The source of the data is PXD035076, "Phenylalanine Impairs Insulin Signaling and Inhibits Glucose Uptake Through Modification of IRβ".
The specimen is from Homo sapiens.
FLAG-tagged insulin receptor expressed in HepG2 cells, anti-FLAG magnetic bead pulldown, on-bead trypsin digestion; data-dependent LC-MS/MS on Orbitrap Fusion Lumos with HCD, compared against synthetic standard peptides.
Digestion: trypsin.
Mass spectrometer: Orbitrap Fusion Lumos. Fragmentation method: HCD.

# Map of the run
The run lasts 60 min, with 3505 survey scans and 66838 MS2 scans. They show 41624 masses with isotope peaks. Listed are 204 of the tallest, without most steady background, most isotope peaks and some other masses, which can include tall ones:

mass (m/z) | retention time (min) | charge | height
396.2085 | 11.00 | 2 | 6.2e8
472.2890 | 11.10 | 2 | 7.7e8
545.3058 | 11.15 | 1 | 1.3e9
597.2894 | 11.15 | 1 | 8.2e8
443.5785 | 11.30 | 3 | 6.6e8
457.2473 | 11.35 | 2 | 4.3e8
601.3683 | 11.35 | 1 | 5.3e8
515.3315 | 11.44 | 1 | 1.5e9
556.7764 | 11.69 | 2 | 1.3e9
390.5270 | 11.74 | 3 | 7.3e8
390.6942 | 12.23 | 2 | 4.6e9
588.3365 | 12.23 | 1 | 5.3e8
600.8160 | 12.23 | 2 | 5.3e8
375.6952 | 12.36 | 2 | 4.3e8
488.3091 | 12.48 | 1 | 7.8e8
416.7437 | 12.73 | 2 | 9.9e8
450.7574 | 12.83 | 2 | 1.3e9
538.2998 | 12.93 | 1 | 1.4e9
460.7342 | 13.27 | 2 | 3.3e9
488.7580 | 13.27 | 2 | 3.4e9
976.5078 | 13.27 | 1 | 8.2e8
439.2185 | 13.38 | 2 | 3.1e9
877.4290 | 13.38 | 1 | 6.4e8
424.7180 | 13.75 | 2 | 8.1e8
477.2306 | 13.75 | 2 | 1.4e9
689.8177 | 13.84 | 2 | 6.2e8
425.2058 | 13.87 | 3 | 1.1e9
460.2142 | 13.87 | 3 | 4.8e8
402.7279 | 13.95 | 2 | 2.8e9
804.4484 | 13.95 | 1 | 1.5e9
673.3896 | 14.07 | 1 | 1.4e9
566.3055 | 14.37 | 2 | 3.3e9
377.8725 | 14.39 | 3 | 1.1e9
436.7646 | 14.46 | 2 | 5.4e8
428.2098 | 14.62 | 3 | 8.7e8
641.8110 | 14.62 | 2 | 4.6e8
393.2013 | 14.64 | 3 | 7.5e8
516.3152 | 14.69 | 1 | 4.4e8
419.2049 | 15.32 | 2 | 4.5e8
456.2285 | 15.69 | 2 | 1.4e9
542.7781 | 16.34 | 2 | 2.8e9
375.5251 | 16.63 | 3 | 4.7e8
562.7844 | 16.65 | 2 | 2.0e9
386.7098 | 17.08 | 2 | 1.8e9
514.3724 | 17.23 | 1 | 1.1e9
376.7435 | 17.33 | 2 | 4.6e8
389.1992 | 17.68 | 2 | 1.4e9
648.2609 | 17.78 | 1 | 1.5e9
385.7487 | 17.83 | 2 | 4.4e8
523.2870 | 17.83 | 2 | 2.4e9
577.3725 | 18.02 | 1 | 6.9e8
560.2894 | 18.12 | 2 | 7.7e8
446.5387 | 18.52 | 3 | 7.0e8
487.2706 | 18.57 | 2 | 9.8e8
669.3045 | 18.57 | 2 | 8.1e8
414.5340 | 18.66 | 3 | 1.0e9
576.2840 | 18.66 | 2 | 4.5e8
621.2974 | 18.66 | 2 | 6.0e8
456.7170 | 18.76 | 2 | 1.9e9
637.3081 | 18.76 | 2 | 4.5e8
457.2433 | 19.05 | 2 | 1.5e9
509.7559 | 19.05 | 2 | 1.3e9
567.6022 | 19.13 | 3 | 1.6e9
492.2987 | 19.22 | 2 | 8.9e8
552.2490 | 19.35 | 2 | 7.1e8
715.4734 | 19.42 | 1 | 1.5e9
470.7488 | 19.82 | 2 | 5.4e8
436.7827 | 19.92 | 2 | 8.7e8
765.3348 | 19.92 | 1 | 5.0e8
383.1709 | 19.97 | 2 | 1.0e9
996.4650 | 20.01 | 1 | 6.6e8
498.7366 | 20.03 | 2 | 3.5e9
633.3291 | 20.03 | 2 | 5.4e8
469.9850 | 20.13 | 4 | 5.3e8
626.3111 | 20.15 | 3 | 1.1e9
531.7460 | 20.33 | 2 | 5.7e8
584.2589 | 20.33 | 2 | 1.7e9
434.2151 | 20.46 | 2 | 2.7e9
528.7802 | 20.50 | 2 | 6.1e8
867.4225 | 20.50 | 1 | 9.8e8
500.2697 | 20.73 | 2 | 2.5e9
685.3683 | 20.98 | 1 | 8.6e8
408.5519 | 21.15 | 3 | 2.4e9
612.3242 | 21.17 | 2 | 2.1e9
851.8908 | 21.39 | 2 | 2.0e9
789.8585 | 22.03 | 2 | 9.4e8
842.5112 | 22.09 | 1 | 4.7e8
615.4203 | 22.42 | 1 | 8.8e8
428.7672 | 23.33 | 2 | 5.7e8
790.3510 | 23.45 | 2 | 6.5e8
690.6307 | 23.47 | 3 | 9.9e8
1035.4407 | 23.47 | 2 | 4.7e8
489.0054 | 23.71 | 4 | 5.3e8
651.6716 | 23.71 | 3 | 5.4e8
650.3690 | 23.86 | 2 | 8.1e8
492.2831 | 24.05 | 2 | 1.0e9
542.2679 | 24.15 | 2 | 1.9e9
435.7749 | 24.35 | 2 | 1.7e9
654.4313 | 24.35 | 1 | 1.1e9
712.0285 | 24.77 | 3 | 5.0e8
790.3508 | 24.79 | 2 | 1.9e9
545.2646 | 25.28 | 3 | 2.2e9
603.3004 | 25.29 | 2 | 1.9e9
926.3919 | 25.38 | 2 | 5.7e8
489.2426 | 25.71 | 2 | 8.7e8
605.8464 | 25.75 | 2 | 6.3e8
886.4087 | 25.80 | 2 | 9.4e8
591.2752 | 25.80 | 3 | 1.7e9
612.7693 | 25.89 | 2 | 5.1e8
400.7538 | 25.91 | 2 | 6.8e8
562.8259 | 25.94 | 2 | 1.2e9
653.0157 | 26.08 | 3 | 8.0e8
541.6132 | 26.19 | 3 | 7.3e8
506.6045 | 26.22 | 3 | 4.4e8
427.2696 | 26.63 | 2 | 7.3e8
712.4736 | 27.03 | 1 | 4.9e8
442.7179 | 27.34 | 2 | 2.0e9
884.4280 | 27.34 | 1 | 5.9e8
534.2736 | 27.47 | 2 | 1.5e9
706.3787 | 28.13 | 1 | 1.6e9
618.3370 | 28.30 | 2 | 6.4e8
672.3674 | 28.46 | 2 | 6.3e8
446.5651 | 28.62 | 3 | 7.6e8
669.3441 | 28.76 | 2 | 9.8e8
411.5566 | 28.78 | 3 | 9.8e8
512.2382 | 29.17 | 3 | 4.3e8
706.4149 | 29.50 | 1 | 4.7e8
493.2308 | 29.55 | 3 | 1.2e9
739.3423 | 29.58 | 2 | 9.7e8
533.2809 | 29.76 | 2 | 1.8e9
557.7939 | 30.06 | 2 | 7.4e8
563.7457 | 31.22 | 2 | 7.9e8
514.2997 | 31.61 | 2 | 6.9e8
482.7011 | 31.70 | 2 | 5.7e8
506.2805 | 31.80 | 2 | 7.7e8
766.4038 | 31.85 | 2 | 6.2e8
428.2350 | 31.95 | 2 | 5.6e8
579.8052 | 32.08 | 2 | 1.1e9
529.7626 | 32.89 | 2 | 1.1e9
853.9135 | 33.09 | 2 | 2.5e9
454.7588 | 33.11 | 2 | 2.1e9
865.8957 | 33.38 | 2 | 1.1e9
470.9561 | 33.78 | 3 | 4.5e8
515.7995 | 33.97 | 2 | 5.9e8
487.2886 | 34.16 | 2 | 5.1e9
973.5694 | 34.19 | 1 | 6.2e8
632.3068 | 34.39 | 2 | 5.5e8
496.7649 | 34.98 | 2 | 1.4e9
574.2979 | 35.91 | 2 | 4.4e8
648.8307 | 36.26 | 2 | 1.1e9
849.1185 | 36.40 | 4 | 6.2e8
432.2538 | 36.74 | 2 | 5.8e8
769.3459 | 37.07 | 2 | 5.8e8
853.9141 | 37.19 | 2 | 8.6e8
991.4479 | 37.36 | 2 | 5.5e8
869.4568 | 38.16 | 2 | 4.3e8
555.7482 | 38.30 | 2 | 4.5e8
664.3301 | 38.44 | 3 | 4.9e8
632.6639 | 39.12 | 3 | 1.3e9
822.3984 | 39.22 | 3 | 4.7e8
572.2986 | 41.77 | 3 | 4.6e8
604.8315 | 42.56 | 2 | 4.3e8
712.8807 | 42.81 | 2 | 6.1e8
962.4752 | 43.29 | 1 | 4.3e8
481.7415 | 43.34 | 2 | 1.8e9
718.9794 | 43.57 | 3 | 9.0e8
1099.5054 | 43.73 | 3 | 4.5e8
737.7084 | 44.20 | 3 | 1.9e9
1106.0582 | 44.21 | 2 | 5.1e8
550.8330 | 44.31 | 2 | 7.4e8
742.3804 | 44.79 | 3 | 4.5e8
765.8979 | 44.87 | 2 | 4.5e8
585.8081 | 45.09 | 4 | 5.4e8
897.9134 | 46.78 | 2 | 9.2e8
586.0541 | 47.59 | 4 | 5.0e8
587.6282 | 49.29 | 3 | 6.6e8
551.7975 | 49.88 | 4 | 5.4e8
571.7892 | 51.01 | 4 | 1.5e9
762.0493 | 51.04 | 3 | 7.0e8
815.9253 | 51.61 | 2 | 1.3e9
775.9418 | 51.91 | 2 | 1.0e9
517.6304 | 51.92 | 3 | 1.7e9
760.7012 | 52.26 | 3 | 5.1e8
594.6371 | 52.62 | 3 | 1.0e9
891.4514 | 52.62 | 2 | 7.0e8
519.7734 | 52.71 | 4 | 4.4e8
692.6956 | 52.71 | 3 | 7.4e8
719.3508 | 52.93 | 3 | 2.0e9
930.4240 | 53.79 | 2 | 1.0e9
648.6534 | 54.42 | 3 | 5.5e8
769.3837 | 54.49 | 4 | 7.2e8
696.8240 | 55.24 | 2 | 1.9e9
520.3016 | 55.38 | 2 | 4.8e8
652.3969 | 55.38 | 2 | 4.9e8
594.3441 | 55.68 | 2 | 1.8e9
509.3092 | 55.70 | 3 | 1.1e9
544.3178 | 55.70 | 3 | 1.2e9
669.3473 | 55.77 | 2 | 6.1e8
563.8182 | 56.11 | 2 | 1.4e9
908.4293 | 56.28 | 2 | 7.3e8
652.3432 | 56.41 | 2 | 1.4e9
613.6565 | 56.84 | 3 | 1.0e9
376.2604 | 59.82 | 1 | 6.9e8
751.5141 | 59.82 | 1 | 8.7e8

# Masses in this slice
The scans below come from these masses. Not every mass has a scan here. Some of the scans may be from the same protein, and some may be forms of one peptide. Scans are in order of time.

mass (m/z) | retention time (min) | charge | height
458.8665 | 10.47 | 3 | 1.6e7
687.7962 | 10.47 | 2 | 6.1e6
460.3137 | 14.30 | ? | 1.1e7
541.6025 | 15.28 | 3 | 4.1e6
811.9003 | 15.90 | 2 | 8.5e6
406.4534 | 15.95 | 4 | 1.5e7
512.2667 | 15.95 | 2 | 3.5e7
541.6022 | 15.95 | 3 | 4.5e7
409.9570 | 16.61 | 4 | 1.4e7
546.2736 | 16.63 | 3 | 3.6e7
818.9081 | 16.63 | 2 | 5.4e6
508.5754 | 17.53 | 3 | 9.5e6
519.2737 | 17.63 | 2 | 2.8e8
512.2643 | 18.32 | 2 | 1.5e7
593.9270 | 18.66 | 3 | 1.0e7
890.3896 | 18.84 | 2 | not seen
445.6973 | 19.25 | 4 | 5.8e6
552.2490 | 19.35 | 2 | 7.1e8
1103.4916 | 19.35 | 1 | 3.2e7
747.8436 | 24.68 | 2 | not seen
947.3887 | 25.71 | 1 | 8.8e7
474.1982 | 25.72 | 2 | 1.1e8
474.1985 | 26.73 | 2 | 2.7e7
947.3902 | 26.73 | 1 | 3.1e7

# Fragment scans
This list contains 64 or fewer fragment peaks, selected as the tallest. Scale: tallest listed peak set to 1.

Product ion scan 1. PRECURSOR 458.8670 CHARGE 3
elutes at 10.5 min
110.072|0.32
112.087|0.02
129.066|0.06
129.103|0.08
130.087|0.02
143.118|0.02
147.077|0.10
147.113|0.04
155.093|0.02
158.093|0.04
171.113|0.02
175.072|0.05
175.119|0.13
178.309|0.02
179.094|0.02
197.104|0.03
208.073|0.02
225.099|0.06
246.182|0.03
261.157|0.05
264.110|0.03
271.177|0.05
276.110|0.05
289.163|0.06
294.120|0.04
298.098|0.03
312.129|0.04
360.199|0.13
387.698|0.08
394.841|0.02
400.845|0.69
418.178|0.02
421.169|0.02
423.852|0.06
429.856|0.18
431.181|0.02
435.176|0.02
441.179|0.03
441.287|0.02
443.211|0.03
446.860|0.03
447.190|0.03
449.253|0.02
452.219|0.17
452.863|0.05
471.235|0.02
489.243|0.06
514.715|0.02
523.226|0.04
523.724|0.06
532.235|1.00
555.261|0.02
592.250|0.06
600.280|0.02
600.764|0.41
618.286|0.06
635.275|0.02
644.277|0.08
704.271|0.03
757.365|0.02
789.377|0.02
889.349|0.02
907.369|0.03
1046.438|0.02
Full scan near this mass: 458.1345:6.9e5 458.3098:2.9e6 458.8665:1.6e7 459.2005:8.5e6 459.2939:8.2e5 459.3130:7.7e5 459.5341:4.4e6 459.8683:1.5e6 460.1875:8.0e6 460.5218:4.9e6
Peak identities:
175.119 → y1
289.163 → y3
360.199 → y4
489.243 → y5
618.286 → y6
387.698 → y7^2
452.219 → y8^2
532.235 → y9^2
600.764 → y10^2
400.845 → y10^3
644.277 → y11^2
429.856 → y11^3
175.072 → b2
312.129 → b3
158.093 → y1-17
471.235 → y5-18
600.280 → y6-18
757.365 → y7-17
443.211 → y8-18^2
1046.438 → y9-17
523.226 → y9-18^2
523.724 → y9-17^2
592.250 → y10-17^2
635.275 → y11-18^2
294.120 → b3-18
147.077 → a2
452.863 → p-18^3
129.066 → internal AG
197.104 → internal SH-28
225.099 → internal SH
298.098 → internal HC[+57.0215]
110.072 → imm H
112.087 → imm R-17
Top candidate: SSHC[+57.0215]Q[+0.9840]REEAGGR
Reliability: near certain
Protein: Insulin receptor (INSR, P06213)

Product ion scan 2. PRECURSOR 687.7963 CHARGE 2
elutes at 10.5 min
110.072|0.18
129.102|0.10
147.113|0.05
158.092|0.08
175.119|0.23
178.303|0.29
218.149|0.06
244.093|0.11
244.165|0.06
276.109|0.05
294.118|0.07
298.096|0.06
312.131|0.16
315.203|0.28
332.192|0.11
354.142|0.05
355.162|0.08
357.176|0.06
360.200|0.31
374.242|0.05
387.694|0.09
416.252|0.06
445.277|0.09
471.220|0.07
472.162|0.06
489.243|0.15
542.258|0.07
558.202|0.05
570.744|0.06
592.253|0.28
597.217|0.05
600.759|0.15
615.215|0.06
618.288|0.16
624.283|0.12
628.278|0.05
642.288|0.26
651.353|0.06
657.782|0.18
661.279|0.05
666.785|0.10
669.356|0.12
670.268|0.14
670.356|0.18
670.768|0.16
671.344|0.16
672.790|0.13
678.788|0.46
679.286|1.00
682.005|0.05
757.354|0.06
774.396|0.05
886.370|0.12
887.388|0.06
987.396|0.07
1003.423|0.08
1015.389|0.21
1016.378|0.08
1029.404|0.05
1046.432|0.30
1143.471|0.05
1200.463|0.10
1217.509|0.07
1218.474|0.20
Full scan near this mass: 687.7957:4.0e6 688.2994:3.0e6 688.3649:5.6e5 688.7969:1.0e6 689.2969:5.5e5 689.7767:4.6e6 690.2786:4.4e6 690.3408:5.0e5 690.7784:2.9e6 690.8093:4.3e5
The same neutral mass as scan 1, at another charge and at about the same time. Recurring here: scan 1's b3, y1, y4, y5, y6, y7^2 and y10^2.
Peak identities:
175.119 → y1
360.200 → y4
489.243 → y5
618.288 → y6
774.396 → y7
387.694 → y7^2
600.759 → y10^2
312.131 → b3
472.162 → b4
1015.389 → b8
1143.471 → b10
1200.463 → b11
158.092 → y1-17
757.354 → y7-17
1046.432 → y9-17
592.253 → y10-17^2
294.118 → b3-18
987.396 → a8
678.788 → p-18^2
679.286 → p-17^2
298.096 → internal HC[+57.0215]
110.072 → imm H
Top candidate: SSHC[+57.0215]Q[+0.9840]REEAGGR
Reliability: near certain
Protein: Insulin receptor (INSR, P06213)

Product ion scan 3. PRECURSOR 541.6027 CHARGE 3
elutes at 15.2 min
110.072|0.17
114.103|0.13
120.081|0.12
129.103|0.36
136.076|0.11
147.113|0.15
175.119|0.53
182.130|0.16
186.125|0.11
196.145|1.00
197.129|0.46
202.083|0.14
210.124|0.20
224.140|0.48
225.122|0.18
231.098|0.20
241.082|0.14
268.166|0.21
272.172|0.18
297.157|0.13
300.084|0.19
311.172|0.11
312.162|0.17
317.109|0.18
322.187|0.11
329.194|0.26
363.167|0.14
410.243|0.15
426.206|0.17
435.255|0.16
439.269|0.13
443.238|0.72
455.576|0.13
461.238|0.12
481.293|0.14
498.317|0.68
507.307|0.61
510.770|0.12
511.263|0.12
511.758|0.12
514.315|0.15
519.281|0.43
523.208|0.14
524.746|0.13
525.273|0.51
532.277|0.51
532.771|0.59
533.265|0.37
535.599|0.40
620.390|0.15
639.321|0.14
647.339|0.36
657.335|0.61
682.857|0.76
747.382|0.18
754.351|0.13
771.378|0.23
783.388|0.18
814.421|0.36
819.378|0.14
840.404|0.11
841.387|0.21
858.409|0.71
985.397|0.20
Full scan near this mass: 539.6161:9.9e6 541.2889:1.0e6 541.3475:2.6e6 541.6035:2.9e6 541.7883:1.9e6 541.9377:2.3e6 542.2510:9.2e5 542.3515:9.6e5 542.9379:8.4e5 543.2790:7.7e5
Peak identities:
175.119 → y1
507.307 → y4
620.390 → y5
647.339 → y13^2
682.857 → y14^2
455.576 → y14^3
747.382 → y15^2
241.082 → b2-18
985.397 → b11-18
231.098 → a2
535.599 → p-18^3
202.083 → internal GGS
317.109 → internal DGGS
120.081 → imm F
Top candidate: EEAGGRDGGSSLGFKR
Reliability: very likely
Protein: Insulin receptor (INSR, P06213)

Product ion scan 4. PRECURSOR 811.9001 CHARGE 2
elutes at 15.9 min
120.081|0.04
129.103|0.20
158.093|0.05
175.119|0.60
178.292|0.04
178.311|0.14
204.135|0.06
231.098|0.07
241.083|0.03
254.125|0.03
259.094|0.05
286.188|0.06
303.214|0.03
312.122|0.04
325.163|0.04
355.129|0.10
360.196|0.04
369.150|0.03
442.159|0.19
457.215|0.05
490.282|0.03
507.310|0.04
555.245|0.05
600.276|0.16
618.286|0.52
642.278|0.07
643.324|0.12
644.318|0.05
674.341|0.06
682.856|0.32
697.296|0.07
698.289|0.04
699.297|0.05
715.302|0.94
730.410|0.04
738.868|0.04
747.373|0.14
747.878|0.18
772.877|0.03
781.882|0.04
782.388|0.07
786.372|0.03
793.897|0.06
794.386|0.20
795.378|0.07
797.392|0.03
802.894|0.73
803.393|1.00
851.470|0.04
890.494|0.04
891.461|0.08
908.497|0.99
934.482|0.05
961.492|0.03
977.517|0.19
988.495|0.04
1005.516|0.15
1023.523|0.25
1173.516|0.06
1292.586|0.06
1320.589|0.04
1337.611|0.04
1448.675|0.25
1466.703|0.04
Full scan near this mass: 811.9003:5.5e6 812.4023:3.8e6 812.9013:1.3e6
Same neutral mass as scan 3, at another charge. Shared peaks include scan 3's y1, y4, y14^2 and y15^2.
Peak identities:
175.119 → y1
303.214 → y2
507.310 → y4
851.470 → y8
908.497 → y9
1023.523 → y10
682.856 → y14^2
747.373 → y15^2
259.094 → b2
600.276 → b6
715.302 → b7
1173.516 → b13
1320.589 → b14
1448.675 → b15
158.093 → y1-17
286.188 → y2-17
490.282 → y4-17
890.494 → y9-18
1005.516 → y10-18
674.341 → y14-17^2
738.868 → y15-17^2
241.083 → b2-18
312.122 → b3-18
697.296 → b7-18
231.098 → a2
1292.586 → a14
802.894 → p-18^2
803.393 → p-17^2
120.081 → imm F
747.878 → y15^2 iso1
Top candidate: EEAGGRDGGSSLGFKR
Reliability: near certain
Protein: Insulin receptor (INSR, P06213)

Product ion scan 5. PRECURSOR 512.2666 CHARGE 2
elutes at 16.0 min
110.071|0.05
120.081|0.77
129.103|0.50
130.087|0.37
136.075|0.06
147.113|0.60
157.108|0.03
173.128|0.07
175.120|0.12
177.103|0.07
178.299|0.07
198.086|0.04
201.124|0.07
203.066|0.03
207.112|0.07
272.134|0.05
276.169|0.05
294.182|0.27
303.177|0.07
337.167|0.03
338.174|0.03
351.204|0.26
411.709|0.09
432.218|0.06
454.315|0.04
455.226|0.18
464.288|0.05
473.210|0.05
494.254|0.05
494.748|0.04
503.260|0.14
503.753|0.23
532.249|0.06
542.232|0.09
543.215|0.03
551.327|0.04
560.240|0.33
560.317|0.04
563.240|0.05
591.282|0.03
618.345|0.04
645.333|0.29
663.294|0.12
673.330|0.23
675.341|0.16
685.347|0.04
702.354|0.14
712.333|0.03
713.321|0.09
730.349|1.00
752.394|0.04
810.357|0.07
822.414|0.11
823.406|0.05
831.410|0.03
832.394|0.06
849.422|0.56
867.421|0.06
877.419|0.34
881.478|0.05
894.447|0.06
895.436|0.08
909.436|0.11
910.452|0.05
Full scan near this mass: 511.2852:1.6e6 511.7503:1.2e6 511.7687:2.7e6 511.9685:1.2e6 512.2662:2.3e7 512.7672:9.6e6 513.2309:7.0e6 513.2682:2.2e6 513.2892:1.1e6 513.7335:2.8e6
Peak identities:
147.113 → y1
294.182 → y2
351.204 → y3
464.288 → y4
752.394 → y8
867.421 → y9
272.134 → b2
473.210 → b5
560.240 → b6
673.330 → b7
337.167 → b7^2
730.349 → b8
877.419 → b9
129.103 → y1-18
130.087 → y1-17
276.169 → y2-18
542.232 → b6-18
543.215 → b6-17
712.333 → b8-18
713.321 → b8-17
532.249 → a6
645.333 → a7
702.354 → a8
849.422 → a9
503.260 → p-18^2
503.753 → p-17^2
173.128 → internal SL-28
201.124 → internal SL
120.081 → imm F
Top candidate: RDGGSSLGFK
Reliability: near certain
Protein: Insulin receptor (INSR, P06213)

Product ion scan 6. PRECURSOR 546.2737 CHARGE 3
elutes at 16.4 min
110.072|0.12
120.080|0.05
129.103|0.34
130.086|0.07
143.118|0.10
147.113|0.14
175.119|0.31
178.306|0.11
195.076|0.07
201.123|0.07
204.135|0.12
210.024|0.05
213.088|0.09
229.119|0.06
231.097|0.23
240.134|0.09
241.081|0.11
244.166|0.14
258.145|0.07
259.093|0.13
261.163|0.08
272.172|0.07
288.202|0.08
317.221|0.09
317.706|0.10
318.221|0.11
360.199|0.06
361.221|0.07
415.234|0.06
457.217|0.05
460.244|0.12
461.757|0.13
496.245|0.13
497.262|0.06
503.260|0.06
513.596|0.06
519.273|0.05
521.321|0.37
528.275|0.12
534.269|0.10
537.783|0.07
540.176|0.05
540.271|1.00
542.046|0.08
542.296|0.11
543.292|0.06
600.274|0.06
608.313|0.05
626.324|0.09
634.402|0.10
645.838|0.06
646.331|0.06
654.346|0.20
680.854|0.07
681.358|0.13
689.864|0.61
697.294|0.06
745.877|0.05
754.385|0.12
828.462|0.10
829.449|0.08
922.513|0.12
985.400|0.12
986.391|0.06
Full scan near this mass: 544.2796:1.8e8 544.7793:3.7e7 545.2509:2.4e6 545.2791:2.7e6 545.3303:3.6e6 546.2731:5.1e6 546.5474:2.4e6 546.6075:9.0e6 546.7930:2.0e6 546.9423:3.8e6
Relative to scan 3, this peptide measures about 14.01 Da heavier. The peaks in common include scan 3's y1. Shifted by that mass, divided by the ion's charge: scan 3's y4 to 521.321, y5 to 634.402, y13^2 to 654.346, y14^2 to 689.864, y14^3 to 460.244.
Peak identities:
175.119 → y1
521.321 → y4
261.163 → y4^2
634.402 → y5
317.706 → y5^2
361.221 → y6^2
922.513 → y9
461.757 → y9^2
519.273 → y10^2
654.346 → y13^2
689.864 → y14^2
460.244 → y14^3
754.385 → y15^2
503.260 → y15^3
259.093 → b2
600.274 → b6
645.838 → y13-17^2
680.854 → y14-18^2
745.877 → y15-17^2
241.081 → b2-18
697.294 → b7-18
985.400 → b11-18
986.391 → b11-17
231.097 → a2
540.271 → p-18^3
201.123 → internal SL
240.134 → internal SLG-18
258.145 → internal SLG
120.080 → imm F
Top candidate: EEAGGRDGGSSLGFK[+14.0157]R
Reliability: very likely
Protein: Insulin receptor (INSR, P06213)

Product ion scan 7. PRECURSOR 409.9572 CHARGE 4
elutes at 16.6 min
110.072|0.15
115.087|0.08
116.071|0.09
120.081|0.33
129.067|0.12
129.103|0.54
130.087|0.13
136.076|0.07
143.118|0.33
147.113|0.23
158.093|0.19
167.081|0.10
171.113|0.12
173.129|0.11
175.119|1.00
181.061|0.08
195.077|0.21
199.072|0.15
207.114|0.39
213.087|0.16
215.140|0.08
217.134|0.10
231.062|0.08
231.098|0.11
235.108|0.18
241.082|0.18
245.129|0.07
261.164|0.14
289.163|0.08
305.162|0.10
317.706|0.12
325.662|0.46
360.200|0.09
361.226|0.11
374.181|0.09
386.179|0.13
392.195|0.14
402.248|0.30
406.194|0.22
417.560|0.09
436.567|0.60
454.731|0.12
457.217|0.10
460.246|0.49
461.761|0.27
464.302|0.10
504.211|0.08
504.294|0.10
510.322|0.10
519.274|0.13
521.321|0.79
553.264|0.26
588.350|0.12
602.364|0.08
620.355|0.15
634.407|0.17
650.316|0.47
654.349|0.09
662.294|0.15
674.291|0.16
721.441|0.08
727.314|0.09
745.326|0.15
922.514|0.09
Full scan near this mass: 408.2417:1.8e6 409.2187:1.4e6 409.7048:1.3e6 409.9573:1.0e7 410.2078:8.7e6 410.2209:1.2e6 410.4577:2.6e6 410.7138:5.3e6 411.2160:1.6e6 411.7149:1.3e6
Same neutral mass as scan 6, at another charge and at about the same time. Shared peaks include that scan's y5, y5^2, y6^2, y9, y9^2, y10^2, y13^2 and y14^3.
Peak identities:
175.119 → y1
464.302 → y3
521.321 → y4
261.164 → y4^2
634.407 → y5
317.706 → y5^2
721.441 → y6
361.226 → y6^2
922.514 → y9
461.761 → y9^2
519.274 → y10^2
417.560 → y12^3
654.349 → y13^2
436.567 → y13^3
460.246 → y14^3
158.093 → y1-17
504.294 → y4-17
241.082 → b2-18
231.098 → a2
129.067 → internal AG
143.118 → internal LG-28
171.113 → internal LG
386.179 → internal GGRD
120.081 → imm F
Top candidate: EEAGGRDGGSSLGFK[+14.0157]R
Reliability: very likely
Protein: Insulin receptor (INSR, P06213)

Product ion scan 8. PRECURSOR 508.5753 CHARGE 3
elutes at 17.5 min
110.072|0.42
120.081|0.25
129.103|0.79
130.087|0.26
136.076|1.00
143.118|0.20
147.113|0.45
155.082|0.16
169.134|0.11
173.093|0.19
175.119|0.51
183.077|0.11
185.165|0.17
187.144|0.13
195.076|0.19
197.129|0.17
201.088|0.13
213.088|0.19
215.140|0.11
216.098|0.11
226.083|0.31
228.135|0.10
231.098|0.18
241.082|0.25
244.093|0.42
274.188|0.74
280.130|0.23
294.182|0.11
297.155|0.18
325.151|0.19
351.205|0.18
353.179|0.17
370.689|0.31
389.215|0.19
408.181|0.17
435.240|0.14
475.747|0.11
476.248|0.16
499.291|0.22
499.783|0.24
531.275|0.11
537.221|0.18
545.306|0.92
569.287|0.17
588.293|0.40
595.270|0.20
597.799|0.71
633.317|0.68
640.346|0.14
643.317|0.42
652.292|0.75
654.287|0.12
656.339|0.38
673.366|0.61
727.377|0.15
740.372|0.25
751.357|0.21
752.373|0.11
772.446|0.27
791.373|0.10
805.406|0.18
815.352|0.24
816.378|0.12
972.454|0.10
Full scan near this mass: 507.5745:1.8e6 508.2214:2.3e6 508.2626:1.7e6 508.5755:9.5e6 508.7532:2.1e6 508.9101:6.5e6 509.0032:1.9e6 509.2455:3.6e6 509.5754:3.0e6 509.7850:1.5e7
Peak identities:
147.113 → y1
294.182 → y2
351.205 → y3
569.287 → y11^2
597.799 → y12^2
633.317 → y13^2
129.103 → y1-18
130.087 → y1-17
241.082 → b2-18
231.098 → a2
120.081 → imm F
Top candidate: EEAGGRD[+57.0215]GGSSLGFK
Reliability: long shot
Protein: Insulin receptor (INSR, P06213), if the peptide is right

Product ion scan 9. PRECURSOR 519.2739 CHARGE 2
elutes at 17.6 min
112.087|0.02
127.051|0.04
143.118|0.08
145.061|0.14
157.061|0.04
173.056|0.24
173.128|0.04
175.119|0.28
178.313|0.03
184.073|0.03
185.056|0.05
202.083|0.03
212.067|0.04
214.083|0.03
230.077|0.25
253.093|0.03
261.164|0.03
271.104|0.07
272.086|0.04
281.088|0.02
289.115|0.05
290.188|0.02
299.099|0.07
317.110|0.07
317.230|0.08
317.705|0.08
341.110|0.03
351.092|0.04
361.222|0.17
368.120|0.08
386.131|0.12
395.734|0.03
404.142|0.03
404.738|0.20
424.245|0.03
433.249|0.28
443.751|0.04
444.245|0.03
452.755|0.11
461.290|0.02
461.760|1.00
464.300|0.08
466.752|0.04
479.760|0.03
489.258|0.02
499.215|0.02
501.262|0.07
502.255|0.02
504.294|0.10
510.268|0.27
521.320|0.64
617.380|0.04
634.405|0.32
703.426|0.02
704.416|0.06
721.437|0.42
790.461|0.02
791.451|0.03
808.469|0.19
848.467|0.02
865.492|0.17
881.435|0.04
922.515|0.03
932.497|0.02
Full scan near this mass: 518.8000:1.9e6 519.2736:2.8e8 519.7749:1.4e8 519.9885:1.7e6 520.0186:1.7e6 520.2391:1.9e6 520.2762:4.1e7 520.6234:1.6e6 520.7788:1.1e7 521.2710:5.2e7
Compared with scan 6, the neutral mass is about 599.27 Da lighter. Recurring here: that scan's y1, y4, y5, y5^2, y6^2, y9 and y9^2.
Peak identities:
175.119 → y1
317.230 → y2
464.300 → y3
521.320 → y4
634.405 → y5
317.705 → y5^2
721.437 → y6
361.222 → y6^2
808.469 → y7
404.738 → y7^2
865.492 → y8
433.249 → y8^2
922.515 → y9
461.760 → y9^2
173.056 → b2
230.077 → b3
317.110 → b4
404.142 → b5
504.294 → y4-17
617.380 → y5-17
703.426 → y6-18
704.416 → y6-17
790.461 → y7-18
395.734 → y7-18^2
848.467 → y8-17
424.245 → y8-18^2
452.755 → y9-18^2
212.067 → b3-18
299.099 → b4-18
386.131 → b5-18
499.215 → b6-18
145.061 → a2
202.083 → a3
289.115 → a4
510.268 → p-18^2
290.188 → internal FK[+14.0157]
112.087 → imm R-17
Top candidate: DGGSSLGFK[+14.0157]R
Reliability: very likely
Protein: Insulin receptor (INSR, P06213)

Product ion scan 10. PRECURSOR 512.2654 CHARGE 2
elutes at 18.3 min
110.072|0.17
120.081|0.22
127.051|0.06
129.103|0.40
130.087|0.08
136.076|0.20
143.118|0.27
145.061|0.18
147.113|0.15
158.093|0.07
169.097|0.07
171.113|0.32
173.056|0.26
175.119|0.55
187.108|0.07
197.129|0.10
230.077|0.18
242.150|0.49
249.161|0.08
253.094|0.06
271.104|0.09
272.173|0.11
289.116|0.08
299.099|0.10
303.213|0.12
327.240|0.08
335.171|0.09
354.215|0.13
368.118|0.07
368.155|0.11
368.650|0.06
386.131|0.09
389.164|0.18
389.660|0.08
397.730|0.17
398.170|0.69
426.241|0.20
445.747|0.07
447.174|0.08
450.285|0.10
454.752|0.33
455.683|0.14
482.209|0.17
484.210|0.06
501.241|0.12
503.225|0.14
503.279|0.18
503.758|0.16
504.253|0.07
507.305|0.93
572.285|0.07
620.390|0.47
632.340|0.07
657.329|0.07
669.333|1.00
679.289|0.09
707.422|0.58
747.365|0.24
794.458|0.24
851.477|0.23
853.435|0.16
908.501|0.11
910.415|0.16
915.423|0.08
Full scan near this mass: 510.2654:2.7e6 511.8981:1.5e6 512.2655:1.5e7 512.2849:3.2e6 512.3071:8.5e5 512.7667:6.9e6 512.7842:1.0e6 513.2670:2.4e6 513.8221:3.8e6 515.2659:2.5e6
Compared with scan 9, the neutral mass is about 14.02 Da lighter. The peaks in common include scan 9's b2, b3 and y1. Shifted by that mass: scan 9's y2 to 303.213, y3 to 450.285, y4 to 507.305, y5 to 620.390, y6 to 707.422.
Peak identities:
175.119 → y1
303.213 → y2
450.285 → y3
507.305 → y4
620.390 → y5
707.422 → y6
354.215 → y6^2
794.458 → y7
397.730 → y7^2
851.477 → y8
426.241 → y8^2
908.501 → y9
454.752 → y9^2
173.056 → b2
230.077 → b3
158.093 → y1-17
445.747 → y9-18^2
299.099 → b4-18
386.131 → b5-18
145.061 → a2
143.118 → internal LG-28
171.113 → internal LG
289.116 → internal GGSS
120.081 → imm F
Top candidate: DGGSSLGFKR
Reliability: near certain
Protein: Insulin receptor (INSR, P06213)

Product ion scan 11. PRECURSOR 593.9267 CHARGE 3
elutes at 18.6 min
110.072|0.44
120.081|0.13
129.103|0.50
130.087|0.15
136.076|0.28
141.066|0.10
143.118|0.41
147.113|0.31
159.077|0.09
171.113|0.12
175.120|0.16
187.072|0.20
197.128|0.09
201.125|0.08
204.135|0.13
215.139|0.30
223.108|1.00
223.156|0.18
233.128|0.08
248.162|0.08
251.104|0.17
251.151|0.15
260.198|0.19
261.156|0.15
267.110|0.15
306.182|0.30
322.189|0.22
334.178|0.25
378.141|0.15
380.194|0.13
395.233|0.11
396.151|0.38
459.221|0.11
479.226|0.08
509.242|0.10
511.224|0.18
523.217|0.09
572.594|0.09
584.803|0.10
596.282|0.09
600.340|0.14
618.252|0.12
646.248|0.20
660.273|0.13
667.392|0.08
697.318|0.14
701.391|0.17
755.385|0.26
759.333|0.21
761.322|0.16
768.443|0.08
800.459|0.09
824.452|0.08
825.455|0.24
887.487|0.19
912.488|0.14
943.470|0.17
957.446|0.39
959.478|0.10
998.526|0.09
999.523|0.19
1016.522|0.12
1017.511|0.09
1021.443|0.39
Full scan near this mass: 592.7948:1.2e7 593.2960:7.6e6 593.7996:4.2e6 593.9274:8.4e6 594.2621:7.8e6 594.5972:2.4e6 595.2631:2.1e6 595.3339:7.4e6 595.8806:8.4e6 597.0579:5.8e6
Peak identities:
147.113 → y1
204.135 → y2
261.156 → y3
523.217 → y5
660.273 → y6
761.322 → y7
1021.443 → y9
511.224 → y9^2
251.104 → b2
646.248 → b5
759.333 → b6
129.103 → y1-18
130.087 → y1-17
459.221 → y5-64
596.282 → y6-64
957.446 → y9-64
479.226 → y9-64^2
223.108 → a2
618.252 → a5
572.594 → p-64^3
378.141 → internal EEH-18
380.194 → internal EHI
396.151 → internal EEH
110.072 → imm H
136.076 → imm Y
Top candidate: SYEEHIPYTHM[+15.9949]N[+0.9840]GGK
Reliability: near certain
Protein: Insulin receptor (INSR, P06213)

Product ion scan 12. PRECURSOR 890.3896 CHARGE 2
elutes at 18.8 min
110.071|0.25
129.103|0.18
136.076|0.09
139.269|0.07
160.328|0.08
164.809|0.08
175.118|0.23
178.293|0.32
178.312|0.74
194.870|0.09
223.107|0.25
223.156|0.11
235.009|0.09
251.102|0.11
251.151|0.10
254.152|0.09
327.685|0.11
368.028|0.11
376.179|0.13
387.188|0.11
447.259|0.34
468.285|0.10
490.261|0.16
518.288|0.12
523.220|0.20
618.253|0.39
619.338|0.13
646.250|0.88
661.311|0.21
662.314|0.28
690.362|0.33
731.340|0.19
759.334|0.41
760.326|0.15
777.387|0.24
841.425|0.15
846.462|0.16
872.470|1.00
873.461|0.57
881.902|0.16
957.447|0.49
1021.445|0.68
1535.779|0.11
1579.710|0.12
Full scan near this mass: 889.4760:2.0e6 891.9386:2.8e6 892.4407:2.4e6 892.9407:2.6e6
The same neutral mass as scan 11, at another charge and at about the same time. The peaks in common include that scan's b2, b5, b6, y5 and y9.
Peak identities:
523.220 → y5
1021.445 → y9
251.102 → b2
646.250 → b5
759.334 → b6
129.103 → y1-18
957.447 → y9-64
223.107 → a2
618.253 → a5
731.340 → a6
110.071 → imm H
136.076 → imm Y
Top candidate: SYEEHIPYTHM[+15.9949]N[+0.9840]GGK
Reliability: likely
Protein: Insulin receptor (INSR, P06213), if the peptide is right

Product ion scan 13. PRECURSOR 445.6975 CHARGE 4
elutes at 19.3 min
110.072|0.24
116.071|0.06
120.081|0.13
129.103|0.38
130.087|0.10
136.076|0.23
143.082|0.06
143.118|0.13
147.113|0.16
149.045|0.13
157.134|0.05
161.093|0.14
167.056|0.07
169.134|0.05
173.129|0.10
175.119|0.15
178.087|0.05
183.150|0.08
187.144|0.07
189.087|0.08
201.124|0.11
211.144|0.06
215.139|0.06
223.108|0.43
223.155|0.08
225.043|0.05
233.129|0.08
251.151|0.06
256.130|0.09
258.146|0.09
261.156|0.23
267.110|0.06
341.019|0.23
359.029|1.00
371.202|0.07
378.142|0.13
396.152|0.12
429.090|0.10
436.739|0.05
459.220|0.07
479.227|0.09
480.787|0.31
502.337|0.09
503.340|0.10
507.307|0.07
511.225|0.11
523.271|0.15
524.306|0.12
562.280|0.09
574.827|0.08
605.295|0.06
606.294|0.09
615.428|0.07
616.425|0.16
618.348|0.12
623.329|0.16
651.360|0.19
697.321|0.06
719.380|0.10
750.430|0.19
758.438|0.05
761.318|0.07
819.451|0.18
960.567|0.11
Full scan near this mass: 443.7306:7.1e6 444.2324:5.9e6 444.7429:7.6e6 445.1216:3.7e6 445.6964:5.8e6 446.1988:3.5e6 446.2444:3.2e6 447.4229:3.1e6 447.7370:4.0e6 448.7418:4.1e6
Same neutral mass as scan 11, in a different charge state. Recurring here: scan 11's y1, y3, y7 and y9^2.
Peak identities:
147.113 → y1
261.156 → y3
761.318 → y7
511.225 → y9^2
129.103 → y1-18
130.087 → y1-17
459.220 → y5-64
479.227 → y9-64^2
223.108 → a2
110.072 → imm H
136.076 → imm Y
Top candidate: SYEEHIPYTHM[+15.9949]N[+0.9840]GGK
Reliability: toss-up
Protein: Insulin receptor (INSR, P06213), if the peptide is right

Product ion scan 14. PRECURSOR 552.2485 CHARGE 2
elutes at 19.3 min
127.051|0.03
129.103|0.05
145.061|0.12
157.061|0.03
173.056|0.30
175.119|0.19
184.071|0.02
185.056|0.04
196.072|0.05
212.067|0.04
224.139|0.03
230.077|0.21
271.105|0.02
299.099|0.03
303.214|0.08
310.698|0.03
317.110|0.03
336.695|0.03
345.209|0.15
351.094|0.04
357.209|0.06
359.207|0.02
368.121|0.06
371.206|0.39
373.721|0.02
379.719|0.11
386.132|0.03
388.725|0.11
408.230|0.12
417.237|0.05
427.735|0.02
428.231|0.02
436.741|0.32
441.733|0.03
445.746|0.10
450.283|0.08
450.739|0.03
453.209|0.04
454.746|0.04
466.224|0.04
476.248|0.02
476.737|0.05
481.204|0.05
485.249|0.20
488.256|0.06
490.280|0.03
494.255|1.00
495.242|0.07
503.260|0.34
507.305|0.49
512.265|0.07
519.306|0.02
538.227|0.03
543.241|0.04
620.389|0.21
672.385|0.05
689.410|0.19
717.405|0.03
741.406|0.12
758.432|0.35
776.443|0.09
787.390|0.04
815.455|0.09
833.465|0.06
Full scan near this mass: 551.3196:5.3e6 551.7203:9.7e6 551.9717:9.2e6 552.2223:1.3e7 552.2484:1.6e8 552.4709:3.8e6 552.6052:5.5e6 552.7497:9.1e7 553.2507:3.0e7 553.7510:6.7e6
Compared with scan 10, this peptide measures about 79.97 Da heavier. Shared peaks include scan 10's b2, b3, y1, y2, y3, y4 and y5. Shifted by that mass, divided by the ion's charge: that scan's y6 to 787.390, y8^2 to 466.224.
Peak identities:
175.119 → y1
303.214 → y2
450.283 → y3
507.305 → y4
620.389 → y5
310.698 → y5^2
787.390 → y6
466.224 → y8^2
173.056 → b2
230.077 → b3
317.110 → b4
490.280 → y4-17
689.410 → y6-98
345.209 → y6-98^2
776.443 → y7-98
388.725 → y7-98^2
833.465 → y8-98
417.237 → y8-98^2
445.746 → y9-98^2
212.067 → b3-18
299.099 → b4-18
386.132 → b5-98
145.061 → a2
503.260 → p-98^2
543.241 → p-18^2
368.121 → internal SS[+79.9663]L
Top candidate: DGGSS[+79.9663]LGFKR
Reliability: near certain
Protein: Insulin receptor (INSR, P06213)

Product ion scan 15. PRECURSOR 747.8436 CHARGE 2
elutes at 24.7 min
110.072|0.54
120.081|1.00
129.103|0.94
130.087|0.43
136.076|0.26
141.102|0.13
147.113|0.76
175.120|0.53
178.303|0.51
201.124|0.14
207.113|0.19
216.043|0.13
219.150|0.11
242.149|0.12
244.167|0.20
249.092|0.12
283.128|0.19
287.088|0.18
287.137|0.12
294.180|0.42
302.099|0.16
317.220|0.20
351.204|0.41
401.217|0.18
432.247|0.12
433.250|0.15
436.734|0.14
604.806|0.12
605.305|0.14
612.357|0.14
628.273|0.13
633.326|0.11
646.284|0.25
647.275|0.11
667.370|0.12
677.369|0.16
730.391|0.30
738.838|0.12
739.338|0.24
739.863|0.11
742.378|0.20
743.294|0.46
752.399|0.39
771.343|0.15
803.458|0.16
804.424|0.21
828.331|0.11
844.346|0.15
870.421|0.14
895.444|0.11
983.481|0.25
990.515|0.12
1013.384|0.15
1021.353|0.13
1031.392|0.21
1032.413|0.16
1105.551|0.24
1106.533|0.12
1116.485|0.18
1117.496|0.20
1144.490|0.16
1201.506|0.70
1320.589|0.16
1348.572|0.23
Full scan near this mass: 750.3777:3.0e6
Against scan 5, this peptide measures about 471.15 Da heavier. The peaks in common include scan 5's y1, y2, y3 and y8. Shifted by that mass: that scan's b2 to 743.294 (b7 here), b6 to 1031.392 (b11 here), b7 to 1144.490 (b12 here), b8 to 1201.506 (b13 here), b9 to 1348.572 (b14 here).
Peak identities:
147.113 → y1
294.180 → y2
351.204 → y3
752.399 → y8
604.806 → y13^2
287.088 → b2
628.273 → b6
743.294 → b7
1031.392 → b11
1144.490 → b12
1201.506 → b13
1348.572 → b14
129.103 → y1-18
130.087 → y1-17
677.369 → y7-18
1013.384 → b11-18
1320.589 → a14
738.838 → p-18^2
739.338 → p-17^2
201.124 → internal SL
120.081 → imm F
605.305 → y13^2 iso1
Top candidate: [+27.9949]-EEAGGRDGGSSLGFK
Reliability: likely
Protein: Insulin receptor (INSR, P06213), if the peptide is right

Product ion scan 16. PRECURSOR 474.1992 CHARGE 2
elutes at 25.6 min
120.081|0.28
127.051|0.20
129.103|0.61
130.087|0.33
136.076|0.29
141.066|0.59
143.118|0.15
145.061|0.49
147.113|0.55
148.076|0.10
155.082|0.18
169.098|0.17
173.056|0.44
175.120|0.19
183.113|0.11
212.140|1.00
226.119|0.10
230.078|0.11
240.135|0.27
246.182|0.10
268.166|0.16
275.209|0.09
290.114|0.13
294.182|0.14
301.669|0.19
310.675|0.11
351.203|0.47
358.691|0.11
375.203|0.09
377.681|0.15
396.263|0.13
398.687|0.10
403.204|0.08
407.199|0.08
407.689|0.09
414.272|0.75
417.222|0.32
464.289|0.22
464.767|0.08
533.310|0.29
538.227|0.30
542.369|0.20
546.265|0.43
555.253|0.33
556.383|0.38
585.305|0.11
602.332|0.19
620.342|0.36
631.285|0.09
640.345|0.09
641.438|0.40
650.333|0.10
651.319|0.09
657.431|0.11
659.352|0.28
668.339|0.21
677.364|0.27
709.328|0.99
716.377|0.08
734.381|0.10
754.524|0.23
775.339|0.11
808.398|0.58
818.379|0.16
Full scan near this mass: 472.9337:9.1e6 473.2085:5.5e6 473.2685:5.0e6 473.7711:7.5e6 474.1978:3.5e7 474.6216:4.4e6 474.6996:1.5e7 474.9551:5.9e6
Compared with scan 14, this peptide measures about 156.10 Da lighter. The peaks in common include scan 14's b2 and b3. Moved by the same mass: scan 14's y2 to 147.113 (y1 here), y3 to 294.182 (y2 here), y4 to 351.203 (y3 here), y5 to 464.289 (y4 here), y6 to 631.285 (y5 here).
Peak identities:
147.113 → y1
294.182 → y2
351.203 → y3
464.289 → y4
631.285 → y5
775.339 → y7
173.056 → b2
230.078 → b3
129.103 → y1-18
130.087 → y1-17
533.310 → y5-98
620.342 → y6-98
310.675 → y6-98^2
677.364 → y7-98
734.381 → y8-98
145.061 → a2
120.081 → imm F
Top candidate: DGGSS[+79.9663]LGFK
Reliability: near certain
Protein: Insulin receptor (INSR, P06213)

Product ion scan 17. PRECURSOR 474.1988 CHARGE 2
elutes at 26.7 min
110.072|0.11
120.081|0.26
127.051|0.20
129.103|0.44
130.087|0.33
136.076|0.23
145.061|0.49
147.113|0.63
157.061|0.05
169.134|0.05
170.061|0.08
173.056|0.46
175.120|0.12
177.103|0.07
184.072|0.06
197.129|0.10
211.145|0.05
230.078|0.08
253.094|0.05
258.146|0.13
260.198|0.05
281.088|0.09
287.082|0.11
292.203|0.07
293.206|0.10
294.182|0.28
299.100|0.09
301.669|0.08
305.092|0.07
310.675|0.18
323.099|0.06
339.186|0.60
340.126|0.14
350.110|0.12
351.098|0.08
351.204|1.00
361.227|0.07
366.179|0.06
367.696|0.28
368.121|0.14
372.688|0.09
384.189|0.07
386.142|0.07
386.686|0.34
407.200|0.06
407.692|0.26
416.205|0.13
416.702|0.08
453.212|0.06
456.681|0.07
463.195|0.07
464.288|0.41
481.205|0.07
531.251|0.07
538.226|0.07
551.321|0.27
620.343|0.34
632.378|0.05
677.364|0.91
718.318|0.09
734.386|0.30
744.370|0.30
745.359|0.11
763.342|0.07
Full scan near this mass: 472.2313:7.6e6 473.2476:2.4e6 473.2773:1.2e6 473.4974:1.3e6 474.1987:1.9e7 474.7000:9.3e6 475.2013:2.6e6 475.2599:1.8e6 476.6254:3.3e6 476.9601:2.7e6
The same precursor as scan 16. A modification may sit on another residue here, which would move the fragments between the two sites. Shared peaks include scan 16's b2, b3, y1, y2, y3 and y4.
Peak identities:
147.113 → y1
294.182 → y2
351.204 → y3
464.288 → y4
551.321 → y5
718.318 → y6
173.056 → b2
230.078 → b3
129.103 → y1-18
130.087 → y1-17
620.343 → y6-98
310.675 → y6-98^2
677.364 → y7-98
339.186 → y7-98^2
734.386 → y8-98
367.696 → y8-98^2
299.100 → b4-98
145.061 → a2
258.146 → internal SLG
350.110 → internal S[+79.9663]SL-18
368.121 → internal S[+79.9663]SL
120.081 → imm F
Top candidate: DGGS[+79.9663]SLGFK
Reliability: very likely
Protein: Insulin receptor (INSR, P06213)

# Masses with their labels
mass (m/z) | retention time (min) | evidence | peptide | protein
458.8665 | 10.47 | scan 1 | SSHC[+57.0215]Q[+0.9840]REEAGGR | INSR
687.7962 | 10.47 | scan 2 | SSHC[+57.0215]Q[+0.9840]REEAGGR | INSR
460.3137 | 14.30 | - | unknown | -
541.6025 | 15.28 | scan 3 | EEAGGRDGGSSLGFKR | INSR
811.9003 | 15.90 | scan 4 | EEAGGRDGGSSLGFKR | INSR
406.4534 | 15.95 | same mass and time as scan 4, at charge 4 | EEAGGRDGGSSLGFKR | INSR
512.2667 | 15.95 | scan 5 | RDGGSSLGFK | INSR
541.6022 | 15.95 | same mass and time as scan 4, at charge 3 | EEAGGRDGGSSLGFKR | INSR
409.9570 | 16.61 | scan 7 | EEAGGRDGGSSLGFK[+14.0157]R | INSR
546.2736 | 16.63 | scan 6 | EEAGGRDGGSSLGFK[+14.0157]R | INSR
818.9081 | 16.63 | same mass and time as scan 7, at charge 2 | EEAGGRDGGSSLGFK[+14.0157]R | INSR
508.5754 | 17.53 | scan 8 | EEAGGRD[+57.0215]GGSSLGFK (only a guess) | INSR, if the peptide is right
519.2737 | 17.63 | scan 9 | DGGSSLGFK[+14.0157]R | INSR
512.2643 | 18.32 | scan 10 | DGGSSLGFKR | INSR
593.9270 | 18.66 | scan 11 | SYEEHIPYTHM[+15.9949]N[+0.9840]GGK | INSR
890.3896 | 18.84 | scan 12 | SYEEHIPYTHM[+15.9949]N[+0.9840]GGK (uncertain) | INSR, if the peptide is right
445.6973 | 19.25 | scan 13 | SYEEHIPYTHM[+15.9949]N[+0.9840]GGK (uncertain) | INSR, if the peptide is right
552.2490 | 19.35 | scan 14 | DGGSS[+79.9663]LGFKR | INSR
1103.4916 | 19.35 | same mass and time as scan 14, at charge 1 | DGGSS[+79.9663]LGFKR | INSR
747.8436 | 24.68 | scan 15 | [+27.9949]-EEAGGRDGGSSLGFK (uncertain) | INSR, if the peptide is right
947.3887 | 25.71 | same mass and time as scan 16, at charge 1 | DGGSS[+79.9663]LGFK | INSR
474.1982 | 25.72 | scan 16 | DGGSS[+79.9663]LGFK | INSR
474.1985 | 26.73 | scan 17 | DGGS[+79.9663]SLGFK | INSR
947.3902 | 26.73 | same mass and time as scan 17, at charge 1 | DGGS[+79.9663]SLGFK | INSR

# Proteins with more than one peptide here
- Scans 1, 2, 3, 4, 5, 6, 7, 9, 10, 11, 14, 16 and 17: 6 peptides of Insulin receptor (INSR, P06213). These scans cover residues 1332-1368 of its 1382 residues. Scans 8, 12, 13 and 15 may belong here too.